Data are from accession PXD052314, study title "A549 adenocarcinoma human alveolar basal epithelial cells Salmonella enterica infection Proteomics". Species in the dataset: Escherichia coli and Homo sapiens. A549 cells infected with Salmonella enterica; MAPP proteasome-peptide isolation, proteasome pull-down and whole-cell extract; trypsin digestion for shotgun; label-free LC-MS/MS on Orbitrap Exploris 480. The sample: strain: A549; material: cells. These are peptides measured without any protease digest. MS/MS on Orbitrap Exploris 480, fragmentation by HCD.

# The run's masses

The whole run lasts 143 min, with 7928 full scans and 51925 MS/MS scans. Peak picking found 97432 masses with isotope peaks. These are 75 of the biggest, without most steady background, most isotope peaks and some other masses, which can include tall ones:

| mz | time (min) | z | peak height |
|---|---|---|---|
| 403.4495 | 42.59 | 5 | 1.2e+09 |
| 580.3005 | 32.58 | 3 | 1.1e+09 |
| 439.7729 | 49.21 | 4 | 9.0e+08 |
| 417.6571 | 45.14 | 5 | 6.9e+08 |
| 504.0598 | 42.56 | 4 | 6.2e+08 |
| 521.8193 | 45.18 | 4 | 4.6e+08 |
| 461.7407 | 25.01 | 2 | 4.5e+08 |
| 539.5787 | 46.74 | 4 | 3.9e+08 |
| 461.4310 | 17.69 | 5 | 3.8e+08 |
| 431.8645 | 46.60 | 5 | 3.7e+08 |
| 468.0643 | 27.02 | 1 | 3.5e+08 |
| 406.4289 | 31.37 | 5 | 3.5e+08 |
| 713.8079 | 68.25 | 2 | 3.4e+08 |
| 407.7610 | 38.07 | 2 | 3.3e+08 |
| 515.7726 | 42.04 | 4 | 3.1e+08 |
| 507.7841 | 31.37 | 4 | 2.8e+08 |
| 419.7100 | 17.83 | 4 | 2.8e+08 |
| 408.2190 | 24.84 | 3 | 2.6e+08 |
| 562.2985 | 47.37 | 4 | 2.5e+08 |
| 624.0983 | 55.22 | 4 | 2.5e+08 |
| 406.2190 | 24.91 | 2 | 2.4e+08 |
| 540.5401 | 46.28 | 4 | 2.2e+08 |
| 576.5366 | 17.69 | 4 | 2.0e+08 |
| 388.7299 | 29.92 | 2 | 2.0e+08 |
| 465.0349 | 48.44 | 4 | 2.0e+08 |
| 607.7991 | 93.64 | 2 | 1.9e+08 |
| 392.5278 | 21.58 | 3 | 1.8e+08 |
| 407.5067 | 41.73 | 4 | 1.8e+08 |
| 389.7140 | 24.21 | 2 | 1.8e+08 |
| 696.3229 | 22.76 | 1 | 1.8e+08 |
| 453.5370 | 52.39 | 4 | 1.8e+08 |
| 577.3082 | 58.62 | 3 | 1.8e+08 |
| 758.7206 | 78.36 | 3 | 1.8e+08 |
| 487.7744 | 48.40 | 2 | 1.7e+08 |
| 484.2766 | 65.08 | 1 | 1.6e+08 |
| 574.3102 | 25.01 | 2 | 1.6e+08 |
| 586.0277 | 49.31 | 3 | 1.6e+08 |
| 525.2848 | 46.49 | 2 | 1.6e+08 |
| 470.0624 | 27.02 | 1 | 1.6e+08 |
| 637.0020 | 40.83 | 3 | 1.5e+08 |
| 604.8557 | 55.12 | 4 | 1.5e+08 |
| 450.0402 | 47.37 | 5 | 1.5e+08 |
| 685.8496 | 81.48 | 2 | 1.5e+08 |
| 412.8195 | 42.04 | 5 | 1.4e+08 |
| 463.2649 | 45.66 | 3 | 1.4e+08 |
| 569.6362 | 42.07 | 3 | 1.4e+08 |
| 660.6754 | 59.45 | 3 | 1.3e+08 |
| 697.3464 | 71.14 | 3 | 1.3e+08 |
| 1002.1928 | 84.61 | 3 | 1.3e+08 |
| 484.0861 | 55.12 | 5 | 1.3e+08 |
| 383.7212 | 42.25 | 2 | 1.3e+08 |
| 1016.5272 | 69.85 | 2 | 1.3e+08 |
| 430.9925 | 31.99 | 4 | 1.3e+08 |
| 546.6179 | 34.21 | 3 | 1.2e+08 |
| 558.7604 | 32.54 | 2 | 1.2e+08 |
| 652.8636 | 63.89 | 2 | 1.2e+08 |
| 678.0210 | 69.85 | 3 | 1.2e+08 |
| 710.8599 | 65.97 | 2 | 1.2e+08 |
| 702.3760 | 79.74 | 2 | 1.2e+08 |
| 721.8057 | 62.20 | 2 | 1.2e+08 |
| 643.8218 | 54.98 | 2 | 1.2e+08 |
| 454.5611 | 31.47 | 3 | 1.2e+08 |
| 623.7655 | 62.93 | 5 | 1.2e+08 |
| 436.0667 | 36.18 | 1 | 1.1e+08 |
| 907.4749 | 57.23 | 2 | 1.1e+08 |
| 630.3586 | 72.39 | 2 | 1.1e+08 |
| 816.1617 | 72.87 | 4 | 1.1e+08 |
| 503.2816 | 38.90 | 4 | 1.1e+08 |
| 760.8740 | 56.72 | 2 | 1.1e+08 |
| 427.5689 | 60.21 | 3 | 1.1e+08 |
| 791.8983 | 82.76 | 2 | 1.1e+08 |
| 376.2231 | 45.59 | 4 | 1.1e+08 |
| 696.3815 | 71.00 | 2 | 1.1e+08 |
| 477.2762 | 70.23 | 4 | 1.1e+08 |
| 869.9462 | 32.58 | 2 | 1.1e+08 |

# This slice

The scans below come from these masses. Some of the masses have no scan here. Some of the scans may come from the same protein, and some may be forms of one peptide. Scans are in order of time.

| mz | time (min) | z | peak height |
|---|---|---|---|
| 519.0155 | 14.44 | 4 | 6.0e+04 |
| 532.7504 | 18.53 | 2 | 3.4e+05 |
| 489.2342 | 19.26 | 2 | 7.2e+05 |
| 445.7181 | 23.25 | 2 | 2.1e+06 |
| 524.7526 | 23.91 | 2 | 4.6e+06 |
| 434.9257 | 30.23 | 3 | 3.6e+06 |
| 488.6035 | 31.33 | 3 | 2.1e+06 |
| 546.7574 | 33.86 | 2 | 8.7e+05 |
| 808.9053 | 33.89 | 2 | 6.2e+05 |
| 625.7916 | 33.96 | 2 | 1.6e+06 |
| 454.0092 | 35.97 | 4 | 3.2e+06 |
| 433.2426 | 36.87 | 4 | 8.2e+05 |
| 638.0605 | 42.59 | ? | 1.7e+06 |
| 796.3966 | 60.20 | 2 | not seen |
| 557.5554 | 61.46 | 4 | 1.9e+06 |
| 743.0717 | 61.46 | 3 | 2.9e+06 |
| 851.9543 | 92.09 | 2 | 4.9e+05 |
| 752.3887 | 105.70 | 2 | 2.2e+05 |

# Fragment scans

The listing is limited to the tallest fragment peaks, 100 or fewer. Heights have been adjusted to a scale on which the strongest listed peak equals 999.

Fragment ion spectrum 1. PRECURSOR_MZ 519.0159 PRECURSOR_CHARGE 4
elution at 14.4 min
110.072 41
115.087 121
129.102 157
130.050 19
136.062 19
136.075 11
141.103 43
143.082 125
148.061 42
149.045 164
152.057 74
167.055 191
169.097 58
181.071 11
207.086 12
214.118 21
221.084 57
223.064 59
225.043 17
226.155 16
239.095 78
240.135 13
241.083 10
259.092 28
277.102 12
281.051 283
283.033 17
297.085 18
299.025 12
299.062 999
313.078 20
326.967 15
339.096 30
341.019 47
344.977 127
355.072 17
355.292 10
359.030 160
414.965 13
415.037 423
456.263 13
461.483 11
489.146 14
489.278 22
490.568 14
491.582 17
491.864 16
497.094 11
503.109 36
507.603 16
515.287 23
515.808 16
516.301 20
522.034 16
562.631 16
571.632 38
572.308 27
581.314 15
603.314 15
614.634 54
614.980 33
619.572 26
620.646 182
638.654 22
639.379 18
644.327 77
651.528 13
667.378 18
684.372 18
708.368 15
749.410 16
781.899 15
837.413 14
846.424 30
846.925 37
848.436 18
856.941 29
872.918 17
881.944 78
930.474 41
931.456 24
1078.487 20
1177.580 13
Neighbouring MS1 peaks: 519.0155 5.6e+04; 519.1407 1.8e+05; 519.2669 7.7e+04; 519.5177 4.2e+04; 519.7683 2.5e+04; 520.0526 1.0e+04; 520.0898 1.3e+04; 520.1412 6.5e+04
Peptide call: AAAPAEEKKVEAKKEESEE
How sure: high, 99%
Source protein: Large ribosomal subunit protein P1 (RPLP1, P05386)
Assignments: 148.061 (y1); 277.102 (y2); 1078.487 (y9); 1177.580 (y10); 781.899 (y13++); 846.424 (y14++); 881.944 (y15++); 930.474 (y16++); 620.646 (y16+++); 644.327 (y17+++); 143.082 (b2); 214.118 (b3); 130.050 (y1-H2O); 259.092 (y2-H2O); 708.368 (y12-H2O++); 837.413 (y14-H2O++); 872.918 (y15-H2O++); 489.278 (b10-H2O++); 115.087 (a2); 846.925 (y14++ isotope)

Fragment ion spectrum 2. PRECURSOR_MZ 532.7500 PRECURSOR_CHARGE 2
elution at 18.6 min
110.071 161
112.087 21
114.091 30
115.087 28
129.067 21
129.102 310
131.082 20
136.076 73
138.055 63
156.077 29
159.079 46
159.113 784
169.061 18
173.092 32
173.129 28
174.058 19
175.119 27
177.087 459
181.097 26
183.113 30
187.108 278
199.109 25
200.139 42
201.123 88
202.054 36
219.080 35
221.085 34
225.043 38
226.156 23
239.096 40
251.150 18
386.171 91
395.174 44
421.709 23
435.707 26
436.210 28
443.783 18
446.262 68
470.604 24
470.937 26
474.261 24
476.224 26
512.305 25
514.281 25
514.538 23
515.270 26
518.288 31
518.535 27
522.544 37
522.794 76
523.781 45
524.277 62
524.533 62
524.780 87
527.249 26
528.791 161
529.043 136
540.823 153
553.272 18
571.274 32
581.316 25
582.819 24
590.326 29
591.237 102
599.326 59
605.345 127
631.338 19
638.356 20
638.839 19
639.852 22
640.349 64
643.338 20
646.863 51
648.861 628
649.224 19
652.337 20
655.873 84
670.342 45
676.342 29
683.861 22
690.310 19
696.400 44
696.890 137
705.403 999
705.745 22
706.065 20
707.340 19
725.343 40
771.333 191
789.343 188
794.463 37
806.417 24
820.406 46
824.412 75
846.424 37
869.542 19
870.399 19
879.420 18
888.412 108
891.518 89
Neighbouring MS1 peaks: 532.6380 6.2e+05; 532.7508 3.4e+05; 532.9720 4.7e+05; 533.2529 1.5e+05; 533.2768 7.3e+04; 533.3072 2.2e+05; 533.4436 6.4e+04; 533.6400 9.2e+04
Peptide call: AM(ox)KEDPTVSA
How sure: high, 99%
Source protein: Glutathione S-transferase omega-1 (GSTO1, P78417)
Assignments: 177.087 (y2); 474.261 (y5); 846.424 (y8); 219.080 (b2); 476.224 (b4); 591.237 (b5); 789.343 (b7); 395.174 (b7++); 888.412 (b8); 159.079 (y2-H2O); 571.274 (y6-H2O); 527.249 (b5-CH4SO); 725.343 (b7-CH4SO); 771.333 (b7-H2O); 386.171 (b7-H2O++); 824.412 (b8-CH4SO); 870.399 (b8-H2O); 435.707 (b8-H2O++); 436.210 (b8-H2O++ isotope)

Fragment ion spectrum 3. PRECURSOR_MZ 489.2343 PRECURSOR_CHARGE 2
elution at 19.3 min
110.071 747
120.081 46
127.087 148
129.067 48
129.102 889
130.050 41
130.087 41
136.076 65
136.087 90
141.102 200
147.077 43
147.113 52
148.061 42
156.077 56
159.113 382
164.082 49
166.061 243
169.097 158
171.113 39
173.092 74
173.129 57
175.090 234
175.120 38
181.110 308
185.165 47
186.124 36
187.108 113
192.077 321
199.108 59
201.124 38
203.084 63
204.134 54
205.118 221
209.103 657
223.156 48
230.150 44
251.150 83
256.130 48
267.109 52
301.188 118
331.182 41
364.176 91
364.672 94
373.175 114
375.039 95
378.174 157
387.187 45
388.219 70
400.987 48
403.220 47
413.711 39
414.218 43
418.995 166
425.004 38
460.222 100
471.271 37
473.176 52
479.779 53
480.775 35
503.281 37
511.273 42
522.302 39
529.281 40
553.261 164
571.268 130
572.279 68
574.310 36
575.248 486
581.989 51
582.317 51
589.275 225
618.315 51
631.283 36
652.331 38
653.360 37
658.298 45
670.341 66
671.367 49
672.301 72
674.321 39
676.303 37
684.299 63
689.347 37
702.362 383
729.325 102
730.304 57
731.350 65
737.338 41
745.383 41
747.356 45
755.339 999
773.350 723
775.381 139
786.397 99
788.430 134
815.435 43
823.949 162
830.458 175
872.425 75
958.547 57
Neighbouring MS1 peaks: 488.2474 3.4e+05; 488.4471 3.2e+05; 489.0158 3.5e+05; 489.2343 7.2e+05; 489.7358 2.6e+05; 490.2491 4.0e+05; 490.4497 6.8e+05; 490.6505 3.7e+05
Peptide call: AMKEDPTVS
How sure: high, 99%
Source protein: Glutathione S-transferase omega-1 (GSTO1, P78417)
Assignments: 205.118 (y2); 403.220 (y4); 775.381 (y7); 203.084 (b2); 331.182 (b3); 460.222 (b4); 575.248 (b5); 672.301 (b6); 773.350 (b7); 872.425 (b8); 187.108 (y2-H2O); 755.339 (b7-H2O); 378.174 (b7-H2O++); 175.090 (a2)

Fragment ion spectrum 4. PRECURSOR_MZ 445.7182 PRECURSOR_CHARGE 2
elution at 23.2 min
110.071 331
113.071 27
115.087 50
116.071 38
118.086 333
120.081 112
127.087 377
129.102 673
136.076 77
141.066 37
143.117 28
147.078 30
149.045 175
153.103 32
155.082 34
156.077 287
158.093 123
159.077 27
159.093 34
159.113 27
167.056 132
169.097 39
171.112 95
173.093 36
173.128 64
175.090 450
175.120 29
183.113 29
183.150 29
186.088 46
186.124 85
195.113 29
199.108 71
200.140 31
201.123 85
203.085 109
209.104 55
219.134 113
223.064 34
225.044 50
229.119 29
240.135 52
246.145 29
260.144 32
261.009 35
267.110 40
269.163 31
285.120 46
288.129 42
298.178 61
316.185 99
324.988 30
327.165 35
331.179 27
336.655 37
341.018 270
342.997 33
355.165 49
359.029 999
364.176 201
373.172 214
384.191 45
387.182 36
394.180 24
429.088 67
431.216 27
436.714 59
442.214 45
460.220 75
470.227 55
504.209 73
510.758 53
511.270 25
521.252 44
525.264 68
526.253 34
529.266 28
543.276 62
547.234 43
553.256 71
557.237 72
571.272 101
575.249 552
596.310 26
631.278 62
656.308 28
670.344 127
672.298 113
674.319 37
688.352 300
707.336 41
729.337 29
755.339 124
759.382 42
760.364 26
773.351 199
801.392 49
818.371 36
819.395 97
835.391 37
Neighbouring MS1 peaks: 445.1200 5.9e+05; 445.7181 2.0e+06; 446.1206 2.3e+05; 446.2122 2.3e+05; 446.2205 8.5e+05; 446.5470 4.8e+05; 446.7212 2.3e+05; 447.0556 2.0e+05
Relative to scan 3, the neutral mass is about 87.03 Da lighter. Shared peaks include that scan's b2, b3, b4, b5, b6 and b7. Moved by the same mass: that scan's y2 to 118.086 (y1 here), y4 to 316.185 (y3 here), y7 to 688.352 (y6 here).
Peptide call: AMKEDPTV
How sure: high, 99%
Source protein: Glutathione S-transferase omega-1 (GSTO1, P78417)
Assignments: 118.086 (y1); 219.134 (y2); 316.185 (y3); 431.216 (y4); 688.352 (y6); 819.395 (y7); 203.085 (b2); 331.179 (b3); 460.220 (b4); 575.249 (b5); 288.129 (b5++); 672.298 (b6); 336.655 (b6++); 773.351 (b7); 387.182 (b7++); 201.123 (y2-H2O); 298.178 (y3-H2O); 670.344 (y6-H2O); 801.392 (y7-H2O); 442.214 (b4-H2O); 557.237 (b5-H2O); 755.339 (b7-H2O); 175.090 (a2); 436.714 (parent-H2O++); 373.172 (internal KED); 470.227 (internal KEDP); 504.209 (internal MKED)

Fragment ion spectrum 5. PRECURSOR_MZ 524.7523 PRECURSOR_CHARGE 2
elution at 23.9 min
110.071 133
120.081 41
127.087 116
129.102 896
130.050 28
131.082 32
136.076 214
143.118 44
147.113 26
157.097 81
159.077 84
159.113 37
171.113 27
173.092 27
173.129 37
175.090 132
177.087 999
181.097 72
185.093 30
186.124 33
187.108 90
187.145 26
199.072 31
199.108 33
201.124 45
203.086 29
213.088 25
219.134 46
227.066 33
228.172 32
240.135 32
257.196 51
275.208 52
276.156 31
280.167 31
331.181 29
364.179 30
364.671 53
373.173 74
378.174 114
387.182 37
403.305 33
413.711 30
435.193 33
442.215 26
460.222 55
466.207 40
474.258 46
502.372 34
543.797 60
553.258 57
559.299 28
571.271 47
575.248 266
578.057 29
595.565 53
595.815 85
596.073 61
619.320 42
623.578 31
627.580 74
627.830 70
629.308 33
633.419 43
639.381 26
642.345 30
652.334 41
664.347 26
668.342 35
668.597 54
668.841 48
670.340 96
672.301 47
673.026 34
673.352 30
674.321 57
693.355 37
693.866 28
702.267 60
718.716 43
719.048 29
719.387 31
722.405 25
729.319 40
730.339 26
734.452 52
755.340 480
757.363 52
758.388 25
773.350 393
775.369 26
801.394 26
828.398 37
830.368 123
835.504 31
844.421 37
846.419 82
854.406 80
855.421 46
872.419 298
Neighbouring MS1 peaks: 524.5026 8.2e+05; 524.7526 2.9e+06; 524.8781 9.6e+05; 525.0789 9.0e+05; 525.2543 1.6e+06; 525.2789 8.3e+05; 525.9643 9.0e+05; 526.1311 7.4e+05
Relative to scan 2, this peptide measures about 16.00 Da lighter. Recurring here: scan 2's y2, y5 and y8. Shifted by that mass, divided by the ion's charge: that scan's b2 to 203.086, b4 to 460.222, b5 to 575.248, b7 to 773.350, b7++ to 387.182.
Peptide call: AMKEDPTVSA
How sure: high, 99%
Source protein: Glutathione S-transferase omega-1 (GSTO1, P78417)
Assignments: 177.087 (y2); 276.156 (y3); 474.258 (y5); 846.419 (y8); 203.086 (b2); 331.181 (b3); 460.222 (b4); 575.248 (b5); 672.301 (b6); 773.350 (b7); 387.182 (b7++); 872.419 (b8); 159.077 (y2-H2O); 571.271 (y6-H2O); 442.215 (b4-H2O); 755.340 (b7-H2O); 378.174 (b7-H2O++); 854.406 (b8-H2O); 175.090 (a2); 844.421 (a8); 159.113 (internal VS-CO); 171.113 (internal PT-CO); 173.129 (internal TV-CO); 181.097 (internal PT-H2O); 185.093 (internal DP-CO); 187.108 (internal VS); 199.108 (internal PT); 201.124 (internal TV); 213.088 (internal DP); 373.173 (internal KED)

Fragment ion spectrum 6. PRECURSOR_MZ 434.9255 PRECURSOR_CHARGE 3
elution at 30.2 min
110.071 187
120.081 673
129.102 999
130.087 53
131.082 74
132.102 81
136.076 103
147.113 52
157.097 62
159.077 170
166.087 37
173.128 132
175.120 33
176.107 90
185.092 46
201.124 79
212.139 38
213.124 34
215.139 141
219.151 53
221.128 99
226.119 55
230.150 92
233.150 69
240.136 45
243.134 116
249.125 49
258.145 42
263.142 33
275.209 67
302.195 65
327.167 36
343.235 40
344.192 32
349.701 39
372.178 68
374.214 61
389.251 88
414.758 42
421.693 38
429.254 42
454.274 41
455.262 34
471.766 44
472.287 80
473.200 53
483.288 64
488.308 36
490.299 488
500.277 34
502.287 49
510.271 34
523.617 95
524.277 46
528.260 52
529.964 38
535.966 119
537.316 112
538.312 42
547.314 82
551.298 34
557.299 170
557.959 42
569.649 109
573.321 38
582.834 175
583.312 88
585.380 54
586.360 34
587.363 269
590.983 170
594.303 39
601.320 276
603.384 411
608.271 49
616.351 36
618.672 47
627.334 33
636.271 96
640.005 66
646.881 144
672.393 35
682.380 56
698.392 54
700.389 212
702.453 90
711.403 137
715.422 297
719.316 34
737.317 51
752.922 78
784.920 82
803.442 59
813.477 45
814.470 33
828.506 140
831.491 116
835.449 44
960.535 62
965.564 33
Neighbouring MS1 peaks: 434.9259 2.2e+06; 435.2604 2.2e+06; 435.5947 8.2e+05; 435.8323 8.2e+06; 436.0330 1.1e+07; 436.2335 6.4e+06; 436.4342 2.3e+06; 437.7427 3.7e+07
Peptide call: TKLEEVLTNKK
How sure: high, 99%
Source protein: Glutathione S-transferase omega-1 (GSTO1, P78417)
Assignments: 147.113 (y1); 275.209 (y2); 389.251 (y3); 490.299 (y4); 603.384 (y5); 302.195 (y5++); 702.453 (y6); 831.491 (y7); 960.535 (y8); 537.316 (y9++); 230.150 (b2); 343.235 (b3); 601.320 (b5); 700.389 (b6); 813.477 (b7); 129.102 (y1-H2O); 130.087 (y1-NH3); 472.287 (y4-H2O); 586.360 (y5-NH3); 814.470 (y7-NH3); 471.766 (y8-H2O++); 212.139 (b2-H2O); 213.124 (b2-NH3); 583.312 (b5-H2O); 682.380 (b6-H2O); 672.393 (a6); 429.254 (parent-NH3+++); 344.192 (internal TNK); 372.178 (internal LEE)
Likely interfering peptide: TGVFTTM(ox)EKAGAHLQGGAKRV [z=5] - 159.077 (b2); 258.145 (b3); 587.363 (y6); 715.422 (y7); 828.506 (y8); 965.564 (y9)

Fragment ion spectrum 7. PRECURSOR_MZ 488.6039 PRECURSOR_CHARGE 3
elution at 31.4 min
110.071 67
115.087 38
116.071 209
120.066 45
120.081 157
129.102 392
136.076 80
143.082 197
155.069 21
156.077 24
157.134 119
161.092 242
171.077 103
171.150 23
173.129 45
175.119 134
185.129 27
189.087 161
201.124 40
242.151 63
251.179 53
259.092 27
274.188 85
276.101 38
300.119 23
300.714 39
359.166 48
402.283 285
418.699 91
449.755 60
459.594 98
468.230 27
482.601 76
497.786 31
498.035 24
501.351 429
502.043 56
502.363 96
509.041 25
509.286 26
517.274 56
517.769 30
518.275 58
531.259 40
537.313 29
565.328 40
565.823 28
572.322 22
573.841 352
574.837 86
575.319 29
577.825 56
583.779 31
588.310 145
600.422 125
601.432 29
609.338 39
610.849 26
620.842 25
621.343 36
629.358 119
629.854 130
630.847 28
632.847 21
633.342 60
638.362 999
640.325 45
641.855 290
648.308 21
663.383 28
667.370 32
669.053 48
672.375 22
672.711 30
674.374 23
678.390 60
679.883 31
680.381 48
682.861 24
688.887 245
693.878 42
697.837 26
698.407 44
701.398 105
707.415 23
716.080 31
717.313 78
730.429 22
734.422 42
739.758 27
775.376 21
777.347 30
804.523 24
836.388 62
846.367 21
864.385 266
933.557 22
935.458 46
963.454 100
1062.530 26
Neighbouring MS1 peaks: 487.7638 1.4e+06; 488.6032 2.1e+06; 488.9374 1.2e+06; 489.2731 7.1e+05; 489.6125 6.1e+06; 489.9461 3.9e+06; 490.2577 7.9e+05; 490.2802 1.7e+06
Peptide call: STEGREGFVVKVR
How sure: high, 99%
Source protein: Heterogeneous nuclear ribonucleoprotein H2 (HNRNPH2, P55795)
Assignments: 175.119 (y1); 274.188 (y2); 402.283 (y3); 501.351 (y4); 251.179 (y4++); 600.422 (y5); 300.714 (y5++); 933.557 (y8); 573.841 (y10++); 638.362 (y11++); 688.887 (y12++); 459.594 (y12+++); 189.087 (b2); 717.313 (b7); 359.166 (b7++); 864.385 (b8); 963.454 (b9); 1062.530 (b10); 565.328 (y10-NH3++); 629.358 (y11-H2O++); 629.854 (y11-NH3++); 679.883 (y12-H2O++); 171.077 (b2-H2O); 300.119 (b3-H2O); 161.092 (a2); 836.388 (a8); 935.458 (a9); 482.601 (parent-H2O+++); 120.081 (immonium F); 680.381 (y12-H2O++ isotope)

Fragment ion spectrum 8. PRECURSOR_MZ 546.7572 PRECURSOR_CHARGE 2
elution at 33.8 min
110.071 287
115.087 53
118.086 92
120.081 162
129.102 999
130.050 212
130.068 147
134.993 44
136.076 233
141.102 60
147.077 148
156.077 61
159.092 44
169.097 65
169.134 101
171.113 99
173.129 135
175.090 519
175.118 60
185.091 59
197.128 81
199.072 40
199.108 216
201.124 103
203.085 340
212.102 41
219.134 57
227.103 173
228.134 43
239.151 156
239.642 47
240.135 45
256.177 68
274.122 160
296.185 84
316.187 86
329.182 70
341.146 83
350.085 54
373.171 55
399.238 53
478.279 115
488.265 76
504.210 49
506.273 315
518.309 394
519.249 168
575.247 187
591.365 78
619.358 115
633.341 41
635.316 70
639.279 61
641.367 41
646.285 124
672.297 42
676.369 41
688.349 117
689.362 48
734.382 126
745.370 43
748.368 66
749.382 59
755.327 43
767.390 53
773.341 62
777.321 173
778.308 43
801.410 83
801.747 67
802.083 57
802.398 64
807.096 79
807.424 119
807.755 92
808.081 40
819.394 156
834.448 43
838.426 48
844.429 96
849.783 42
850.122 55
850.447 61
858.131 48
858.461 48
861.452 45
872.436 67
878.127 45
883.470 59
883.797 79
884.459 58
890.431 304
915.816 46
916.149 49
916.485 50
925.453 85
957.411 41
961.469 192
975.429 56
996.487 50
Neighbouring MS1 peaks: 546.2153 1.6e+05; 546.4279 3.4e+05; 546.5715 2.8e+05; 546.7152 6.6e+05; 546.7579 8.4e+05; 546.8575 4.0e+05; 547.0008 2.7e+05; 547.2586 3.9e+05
Relative to scan 4, this peptide measures about 202.08 Da heavier. Recurring here: scan 4's y1, y2, y3, y6 and y7. Shifted by that mass: scan 4's b5 to 777.321 (b7 here), b7 to 975.429 (b9 here).
Peptide call: MAAMKEDPTV
How sure: high, 99%
Source protein: Glutathione S-transferase omega-1 (GSTO1, P78417)
Assignments: 118.086 (y1); 219.134 (y2); 316.187 (y3); 688.349 (y6); 819.394 (y7); 890.431 (y8); 961.469 (y9); 203.085 (b2); 274.122 (b3); 777.321 (b7); 975.429 (b9); 201.124 (y2-H2O); 957.411 (b9-H2O); 175.090 (a2); 373.171 (internal KED); 504.210 (internal MKED)

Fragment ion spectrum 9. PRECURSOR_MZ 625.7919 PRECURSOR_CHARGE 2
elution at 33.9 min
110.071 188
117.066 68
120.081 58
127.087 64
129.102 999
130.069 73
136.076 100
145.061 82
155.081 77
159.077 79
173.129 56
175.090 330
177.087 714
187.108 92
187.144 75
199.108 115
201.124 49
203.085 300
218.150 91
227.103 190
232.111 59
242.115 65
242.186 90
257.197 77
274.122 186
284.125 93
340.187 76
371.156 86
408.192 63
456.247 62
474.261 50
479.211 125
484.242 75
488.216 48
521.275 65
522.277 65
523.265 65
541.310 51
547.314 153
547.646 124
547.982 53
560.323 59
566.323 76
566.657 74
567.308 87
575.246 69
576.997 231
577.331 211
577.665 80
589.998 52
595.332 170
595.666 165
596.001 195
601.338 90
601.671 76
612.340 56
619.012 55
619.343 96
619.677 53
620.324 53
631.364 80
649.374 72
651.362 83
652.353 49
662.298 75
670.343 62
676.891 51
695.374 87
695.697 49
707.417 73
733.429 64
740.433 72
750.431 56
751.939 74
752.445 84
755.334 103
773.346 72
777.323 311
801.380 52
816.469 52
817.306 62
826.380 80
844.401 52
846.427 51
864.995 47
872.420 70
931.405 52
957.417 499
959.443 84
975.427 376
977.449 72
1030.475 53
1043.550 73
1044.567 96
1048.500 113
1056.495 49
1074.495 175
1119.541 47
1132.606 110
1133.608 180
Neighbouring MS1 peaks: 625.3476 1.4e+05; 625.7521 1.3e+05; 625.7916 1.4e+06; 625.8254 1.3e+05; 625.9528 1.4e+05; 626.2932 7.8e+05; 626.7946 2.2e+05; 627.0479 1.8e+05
Against scan 8, the neutral mass is about 158.07 Da heavier. Recurring here: scan 8's b2, b3, b7 and b9. Moved by the same mass: that scan's y3 to 474.261 (y5 here), y6 to 846.427 (y8 here), y7 to 977.449 (y9 here), y8 to 1048.500 (y10 here), y9 to 1119.541 (y11 here).
Peptide call: MAAMKEDPTVSA
How sure: high, 99%
Source protein: Glutathione S-transferase omega-1 (GSTO1, P78417)
Assignments: 177.087 (y2); 474.261 (y5); 846.427 (y8); 977.449 (y9); 1048.500 (y10); 1119.541 (y11); 203.085 (b2); 274.122 (b3); 662.298 (b6); 777.323 (b7); 975.427 (b9); 488.216 (b9++); 1074.495 (b10); 159.077 (y2-H2O); 456.247 (y5-H2O); 959.443 (y9-H2O); 1030.475 (y10-H2O); 957.417 (b9-H2O); 479.211 (b9-H2O++); 1056.495 (b10-H2O); 175.090 (a2)

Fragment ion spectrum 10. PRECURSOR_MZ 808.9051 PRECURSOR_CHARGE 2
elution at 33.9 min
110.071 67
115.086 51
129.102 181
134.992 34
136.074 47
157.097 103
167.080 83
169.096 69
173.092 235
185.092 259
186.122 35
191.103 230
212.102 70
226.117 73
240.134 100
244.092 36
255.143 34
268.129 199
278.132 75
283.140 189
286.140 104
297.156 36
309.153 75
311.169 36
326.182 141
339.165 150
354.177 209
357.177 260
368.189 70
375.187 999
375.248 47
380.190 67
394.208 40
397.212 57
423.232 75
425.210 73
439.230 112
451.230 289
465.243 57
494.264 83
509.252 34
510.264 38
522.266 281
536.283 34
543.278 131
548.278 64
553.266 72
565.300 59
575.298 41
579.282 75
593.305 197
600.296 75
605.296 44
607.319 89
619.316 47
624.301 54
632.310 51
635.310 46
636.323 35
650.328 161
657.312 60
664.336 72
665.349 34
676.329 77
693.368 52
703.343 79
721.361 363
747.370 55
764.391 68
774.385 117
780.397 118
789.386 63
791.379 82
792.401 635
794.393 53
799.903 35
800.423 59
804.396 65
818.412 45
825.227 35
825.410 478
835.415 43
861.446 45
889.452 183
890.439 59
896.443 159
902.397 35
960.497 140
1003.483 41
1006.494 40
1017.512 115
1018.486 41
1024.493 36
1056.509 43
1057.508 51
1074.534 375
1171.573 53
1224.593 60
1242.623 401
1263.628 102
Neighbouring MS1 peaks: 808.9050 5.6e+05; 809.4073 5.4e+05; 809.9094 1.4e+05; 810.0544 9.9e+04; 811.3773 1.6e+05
Peptide call: AGGPAPAAGAAPAGGPAPSTA
How sure: high, 99%
Source protein: Large ribosomal subunit protein P1 (RPLP1, P05386)
Assignments: 191.103 (y2); 278.132 (y3); 375.187 (y4); 543.278 (y6); 600.296 (y7); 657.312 (y8); 825.410 (y10); 896.443 (y11); 1024.493 (y13); 1263.628 (y16); 283.140 (b4); 354.177 (b5); 451.230 (b6); 522.266 (b7); 593.305 (b8); 650.328 (b9); 721.361 (b10); 792.401 (b11); 889.452 (b12); 960.497 (b13); 1017.512 (b14); 1074.534 (b15); 1171.573 (b16); 1242.623 (b17); 173.092 (y2-H2O); 357.177 (y4-H2O); 1006.494 (y13-H2O); 575.298 (b8-H2O); 632.310 (b9-H2O); 703.343 (b10-H2O); 774.385 (b11-H2O); 1056.509 (b15-H2O); 255.143 (a4); 326.182 (a5); 423.232 (a6); 693.368 (a10); 799.903 (parent-H2O++); 157.097 (internal PS-CO); 167.080 (internal PS-H2O); 169.096 (internal PA); 185.092 (internal PS); 212.102 (internal GGP); 226.117 (internal GPA); 240.134 (internal APA); 268.129 (internal PST-H2O); 286.140 (internal PST); 297.156 (internal PAAG); 311.169 (internal APAA); 368.189 (internal PAAGA); 380.190 (internal PAGGP); 439.230 (internal PAAGAA); 465.243 (internal PAPAAG); 1057.508 (b15-H2O isotope)

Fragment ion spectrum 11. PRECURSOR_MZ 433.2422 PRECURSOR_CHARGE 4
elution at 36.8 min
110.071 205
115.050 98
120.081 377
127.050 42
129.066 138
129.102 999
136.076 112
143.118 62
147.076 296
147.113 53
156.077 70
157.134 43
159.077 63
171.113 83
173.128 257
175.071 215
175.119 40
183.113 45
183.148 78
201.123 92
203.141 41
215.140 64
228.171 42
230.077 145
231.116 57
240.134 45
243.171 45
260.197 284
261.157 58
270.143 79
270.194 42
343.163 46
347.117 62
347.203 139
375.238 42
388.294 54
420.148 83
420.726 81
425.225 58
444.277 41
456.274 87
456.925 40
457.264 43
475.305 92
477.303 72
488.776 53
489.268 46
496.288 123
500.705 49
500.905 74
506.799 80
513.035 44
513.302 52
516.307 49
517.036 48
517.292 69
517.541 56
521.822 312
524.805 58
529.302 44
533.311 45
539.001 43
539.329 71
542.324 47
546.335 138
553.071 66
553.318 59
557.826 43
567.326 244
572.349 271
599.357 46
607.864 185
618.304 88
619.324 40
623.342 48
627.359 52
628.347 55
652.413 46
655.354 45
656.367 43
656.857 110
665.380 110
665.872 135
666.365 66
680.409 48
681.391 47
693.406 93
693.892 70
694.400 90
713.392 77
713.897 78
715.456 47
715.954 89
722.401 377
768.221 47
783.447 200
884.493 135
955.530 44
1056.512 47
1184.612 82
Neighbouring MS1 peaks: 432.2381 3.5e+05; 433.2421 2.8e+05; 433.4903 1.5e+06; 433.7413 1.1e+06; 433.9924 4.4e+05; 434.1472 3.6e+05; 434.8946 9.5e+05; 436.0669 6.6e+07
Peptide call: none found

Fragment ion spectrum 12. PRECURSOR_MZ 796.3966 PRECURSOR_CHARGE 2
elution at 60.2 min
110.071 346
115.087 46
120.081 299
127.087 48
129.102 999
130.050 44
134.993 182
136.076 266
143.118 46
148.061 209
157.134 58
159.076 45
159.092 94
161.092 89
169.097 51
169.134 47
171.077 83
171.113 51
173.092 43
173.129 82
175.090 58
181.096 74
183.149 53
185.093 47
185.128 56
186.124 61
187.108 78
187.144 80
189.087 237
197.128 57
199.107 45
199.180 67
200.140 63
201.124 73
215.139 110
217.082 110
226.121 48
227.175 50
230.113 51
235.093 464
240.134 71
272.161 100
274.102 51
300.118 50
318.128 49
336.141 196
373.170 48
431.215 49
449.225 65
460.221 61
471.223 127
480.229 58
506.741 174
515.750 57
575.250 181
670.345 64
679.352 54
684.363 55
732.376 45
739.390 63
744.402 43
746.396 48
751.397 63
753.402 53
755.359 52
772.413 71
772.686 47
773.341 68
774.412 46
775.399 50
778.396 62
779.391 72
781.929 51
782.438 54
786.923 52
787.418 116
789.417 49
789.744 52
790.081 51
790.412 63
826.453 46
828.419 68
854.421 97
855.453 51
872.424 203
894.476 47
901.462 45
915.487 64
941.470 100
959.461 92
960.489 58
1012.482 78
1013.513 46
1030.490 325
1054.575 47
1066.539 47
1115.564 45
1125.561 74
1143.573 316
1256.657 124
Compared with scan 5, the neutral mass is about 543.29 Da heavier. The peaks in common include scan 5's b4, b5 and b8.
Peptide call: AMKEDPTVSALLTSE
How sure: high, 99%
Source protein: Glutathione S-transferase omega-1 (GSTO1, P78417)
Assignments: 148.061 (y1); 235.093 (y2); 336.141 (y3); 449.225 (y4); 460.221 (b4); 575.250 (b5); 872.424 (b8); 480.229 (b9++); 1030.490 (b10); 515.750 (b10++); 1143.573 (b11); 1256.657 (b12); 679.352 (b13++); 130.050 (y1-H2O); 217.082 (y2-H2O); 318.128 (y3-H2O); 431.215 (y4-H2O); 471.223 (b9-H2O++); 1012.482 (b10-H2O); 506.741 (b10-H2O++); 1125.561 (b11-H2O); 670.345 (b13-H2O++); 175.090 (a2); 272.161 (internal SAL); 373.170 (internal KED)

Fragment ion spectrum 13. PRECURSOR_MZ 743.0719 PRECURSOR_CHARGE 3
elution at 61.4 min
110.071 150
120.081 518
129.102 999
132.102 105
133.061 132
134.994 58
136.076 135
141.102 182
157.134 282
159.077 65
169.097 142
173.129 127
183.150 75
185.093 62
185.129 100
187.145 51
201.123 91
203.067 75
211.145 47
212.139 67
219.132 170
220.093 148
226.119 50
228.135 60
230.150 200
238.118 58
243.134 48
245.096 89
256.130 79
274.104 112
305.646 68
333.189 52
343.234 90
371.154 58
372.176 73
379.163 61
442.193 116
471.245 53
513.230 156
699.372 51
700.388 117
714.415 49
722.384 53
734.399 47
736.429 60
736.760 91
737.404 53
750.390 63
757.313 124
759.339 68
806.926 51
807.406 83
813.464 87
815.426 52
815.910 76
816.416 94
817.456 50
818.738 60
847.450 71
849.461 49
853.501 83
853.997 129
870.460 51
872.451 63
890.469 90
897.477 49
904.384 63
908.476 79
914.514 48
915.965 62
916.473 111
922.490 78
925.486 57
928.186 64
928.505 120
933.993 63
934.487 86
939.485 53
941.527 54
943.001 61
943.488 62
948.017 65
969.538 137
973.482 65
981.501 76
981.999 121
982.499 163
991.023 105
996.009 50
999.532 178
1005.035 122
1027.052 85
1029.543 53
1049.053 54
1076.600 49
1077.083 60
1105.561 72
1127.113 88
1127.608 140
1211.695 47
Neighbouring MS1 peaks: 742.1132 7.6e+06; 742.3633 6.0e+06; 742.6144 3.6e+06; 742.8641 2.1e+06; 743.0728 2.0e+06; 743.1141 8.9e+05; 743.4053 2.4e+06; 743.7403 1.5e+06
Relative to scan 6, the neutral mass is about 924.44 Da heavier. Shared peaks include scan 6's b2, b3, b6 and b7. Moved by the same mass, divided by the ion's charge: scan 6's y9++ to 999.532 (y18++ here).
Peptide call: TKLEEVLTNKKTTFFGGNSI
How sure: fairly high, 90%
Source protein: Glutathione S-transferase omega-1 (GSTO1, P78417)
Assignments: 132.102 (y1); 219.132 (y2); 943.001 (y17++); 999.532 (y18++); 230.150 (b2); 343.234 (b3); 700.388 (b6); 813.464 (b7); 914.514 (b8); 817.456 (b14++); 948.017 (b17++); 1005.035 (b18++); 201.123 (y2-H2O); 933.993 (y17-H2O++); 934.487 (y17-NH3++); 991.023 (y18-NH3++); 212.139 (b2-H2O); 897.477 (b8-NH3); 737.404 (parent-NH3+++); 372.176 (internal LEE); 471.245 (internal LEEV); 120.081 (immonium F)

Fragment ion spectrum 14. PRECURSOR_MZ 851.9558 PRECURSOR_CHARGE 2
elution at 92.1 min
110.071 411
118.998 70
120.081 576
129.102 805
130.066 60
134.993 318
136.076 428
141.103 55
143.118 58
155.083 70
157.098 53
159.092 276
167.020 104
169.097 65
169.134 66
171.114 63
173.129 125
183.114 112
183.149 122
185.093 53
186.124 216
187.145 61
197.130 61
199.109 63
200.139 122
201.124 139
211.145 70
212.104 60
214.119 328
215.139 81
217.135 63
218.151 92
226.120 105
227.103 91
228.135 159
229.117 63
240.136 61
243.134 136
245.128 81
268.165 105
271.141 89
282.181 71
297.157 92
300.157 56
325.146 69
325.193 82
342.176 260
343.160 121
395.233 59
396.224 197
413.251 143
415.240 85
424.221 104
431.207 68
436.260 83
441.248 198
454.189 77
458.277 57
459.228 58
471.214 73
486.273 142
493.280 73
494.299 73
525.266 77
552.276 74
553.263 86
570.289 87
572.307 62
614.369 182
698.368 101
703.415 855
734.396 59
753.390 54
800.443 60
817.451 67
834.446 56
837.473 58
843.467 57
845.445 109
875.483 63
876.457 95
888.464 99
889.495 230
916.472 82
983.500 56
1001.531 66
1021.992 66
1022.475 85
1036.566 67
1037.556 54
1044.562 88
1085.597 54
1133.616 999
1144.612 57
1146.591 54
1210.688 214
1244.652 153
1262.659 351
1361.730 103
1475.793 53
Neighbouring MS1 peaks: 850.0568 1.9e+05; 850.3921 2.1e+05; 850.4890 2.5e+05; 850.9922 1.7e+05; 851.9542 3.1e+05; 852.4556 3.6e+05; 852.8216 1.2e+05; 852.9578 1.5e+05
Peptide call: AGVNVEPFWPGLFAKA
How sure: fairly high, 90%
Source protein: Large ribosomal subunit protein P1 (RPLP1, P05386)
Assignments: 218.151 (y2); 436.260 (y4); 703.415 (y7); 889.495 (y8); 1036.566 (y9); 1133.616 (y10); 1262.659 (y11); 1361.730 (y12); 228.135 (b3); 342.176 (b4); 441.248 (b5); 570.289 (b6); 201.124 (y2-NH3); 1244.652 (y11-H2O); 424.221 (b5-NH3); 552.276 (b6-H2O); 553.263 (b6-NH3); 200.139 (a3); 413.251 (a5); 268.165 (internal PGL); 271.141 (internal GVN); 343.160 (internal NVE); 431.207 (internal PFW); 486.273 (internal PGLFA); 614.369 (internal PGLFAK); 698.368 (internal PFWPGL); 120.081 (immonium F); 159.092 (immonium W)

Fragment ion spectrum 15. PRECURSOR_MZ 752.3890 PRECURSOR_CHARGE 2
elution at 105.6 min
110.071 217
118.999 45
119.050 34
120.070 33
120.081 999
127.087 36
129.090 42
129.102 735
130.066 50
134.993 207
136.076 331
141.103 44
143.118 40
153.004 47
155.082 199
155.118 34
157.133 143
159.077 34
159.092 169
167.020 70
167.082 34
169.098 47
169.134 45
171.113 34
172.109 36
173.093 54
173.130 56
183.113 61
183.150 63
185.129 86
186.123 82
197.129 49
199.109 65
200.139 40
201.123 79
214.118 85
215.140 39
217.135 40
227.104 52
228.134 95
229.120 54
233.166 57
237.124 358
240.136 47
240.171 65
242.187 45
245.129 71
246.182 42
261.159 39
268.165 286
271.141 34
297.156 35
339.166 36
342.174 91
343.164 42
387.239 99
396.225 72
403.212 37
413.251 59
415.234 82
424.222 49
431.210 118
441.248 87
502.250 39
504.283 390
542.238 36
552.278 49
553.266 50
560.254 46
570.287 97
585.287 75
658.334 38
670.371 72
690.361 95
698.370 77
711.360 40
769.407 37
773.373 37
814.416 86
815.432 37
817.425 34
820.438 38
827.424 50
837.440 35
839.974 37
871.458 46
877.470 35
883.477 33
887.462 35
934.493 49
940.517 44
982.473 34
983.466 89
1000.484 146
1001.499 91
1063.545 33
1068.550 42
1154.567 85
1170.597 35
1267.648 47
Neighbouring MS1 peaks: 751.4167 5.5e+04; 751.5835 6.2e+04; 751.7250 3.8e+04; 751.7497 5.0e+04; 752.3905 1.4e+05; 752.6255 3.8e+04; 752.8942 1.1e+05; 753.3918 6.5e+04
Relative to scan 14, the neutral mass is about 199.13 Da lighter. Shared peaks include scan 14's b3, b4, b5 and b6. Shifted by that mass: scan 14's y4 to 237.124 (y2 here), y7 to 504.283 (y5 here), y8 to 690.361 (y6 here), y9 to 837.440 (y7 here), y10 to 934.493 (y8 here).
Peptide call: AGVNVEPFWPGLFA
How sure: high, 99%
Source protein: Large ribosomal subunit protein P1 (RPLP1, P05386)
Assignments: 237.124 (y2); 504.283 (y5); 690.361 (y6); 837.440 (y7); 934.493 (y8); 1063.545 (y9); 228.134 (b3); 342.174 (b4); 441.248 (b5); 570.287 (b6); 814.416 (b8); 1000.484 (b9); 1154.567 (b11); 1267.648 (b12); 424.222 (b5-NH3); 552.278 (b6-H2O); 553.266 (b6-NH3); 982.473 (b9-H2O); 983.466 (b9-NH3); 200.139 (a3); 413.251 (a5); 268.165 (internal PGL); 271.141 (internal GVN); 343.164 (internal NVE); 415.234 (internal PGLF); 431.210 (internal PFW); 560.254 (internal EPFW); 585.287 (internal PFWPG); 698.370 (internal PFWPGL); 120.081 (immonium F); 159.092 (immonium W)

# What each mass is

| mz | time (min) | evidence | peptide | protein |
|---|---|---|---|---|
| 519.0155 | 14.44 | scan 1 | AAAPAEEKKVEAKKEESEE | RPLP1 |
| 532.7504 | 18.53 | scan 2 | AM(ox)KEDPTVSA | GSTO1 |
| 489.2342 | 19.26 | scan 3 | AMKEDPTVS | GSTO1 |
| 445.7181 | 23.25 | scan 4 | AMKEDPTV | GSTO1 |
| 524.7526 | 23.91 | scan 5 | AMKEDPTVSA | GSTO1 |
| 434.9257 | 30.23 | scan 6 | TKLEEVLTNKK | GSTO1 |
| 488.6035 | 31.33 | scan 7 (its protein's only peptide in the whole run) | STEGREGFVVKVR | HNRNPH2 (rests on one peptide) |
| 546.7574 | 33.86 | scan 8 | MAAMKEDPTV | GSTO1 |
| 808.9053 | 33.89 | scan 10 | AGGPAPAAGAAPAGGPAPSTA | RPLP1 |
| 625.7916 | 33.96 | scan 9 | MAAMKEDPTVSA | GSTO1 |
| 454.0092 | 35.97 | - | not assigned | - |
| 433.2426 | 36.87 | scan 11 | not assigned | - |
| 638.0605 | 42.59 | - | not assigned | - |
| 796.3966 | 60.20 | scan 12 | AMKEDPTVSALLTSE | GSTO1 |
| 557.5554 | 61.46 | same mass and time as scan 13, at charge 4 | TKLEEVLTNKKTTFFGGNSI | GSTO1 |
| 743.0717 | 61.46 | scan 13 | TKLEEVLTNKKTTFFGGNSI | GSTO1 |
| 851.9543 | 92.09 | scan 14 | AGVNVEPFWPGLFAKA | RPLP1 |
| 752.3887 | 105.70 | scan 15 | AGVNVEPFWPGLFA | RPLP1 |

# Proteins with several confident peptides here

- Scans 1, 10, 14 and 15: 4 peptides of Large ribosomal subunit protein P1 (RPLP1, P05386). These scans cover residues 35-50 and 65-103 of its 114 residues.
- Scans 2, 3, 4, 5, 6, 8, 9, 12 and 13: 8 peptides of Glutathione S-transferase omega-1 (GSTO1, P78417). These scans cover residues 151-170 and 203-219 of its 241 residues.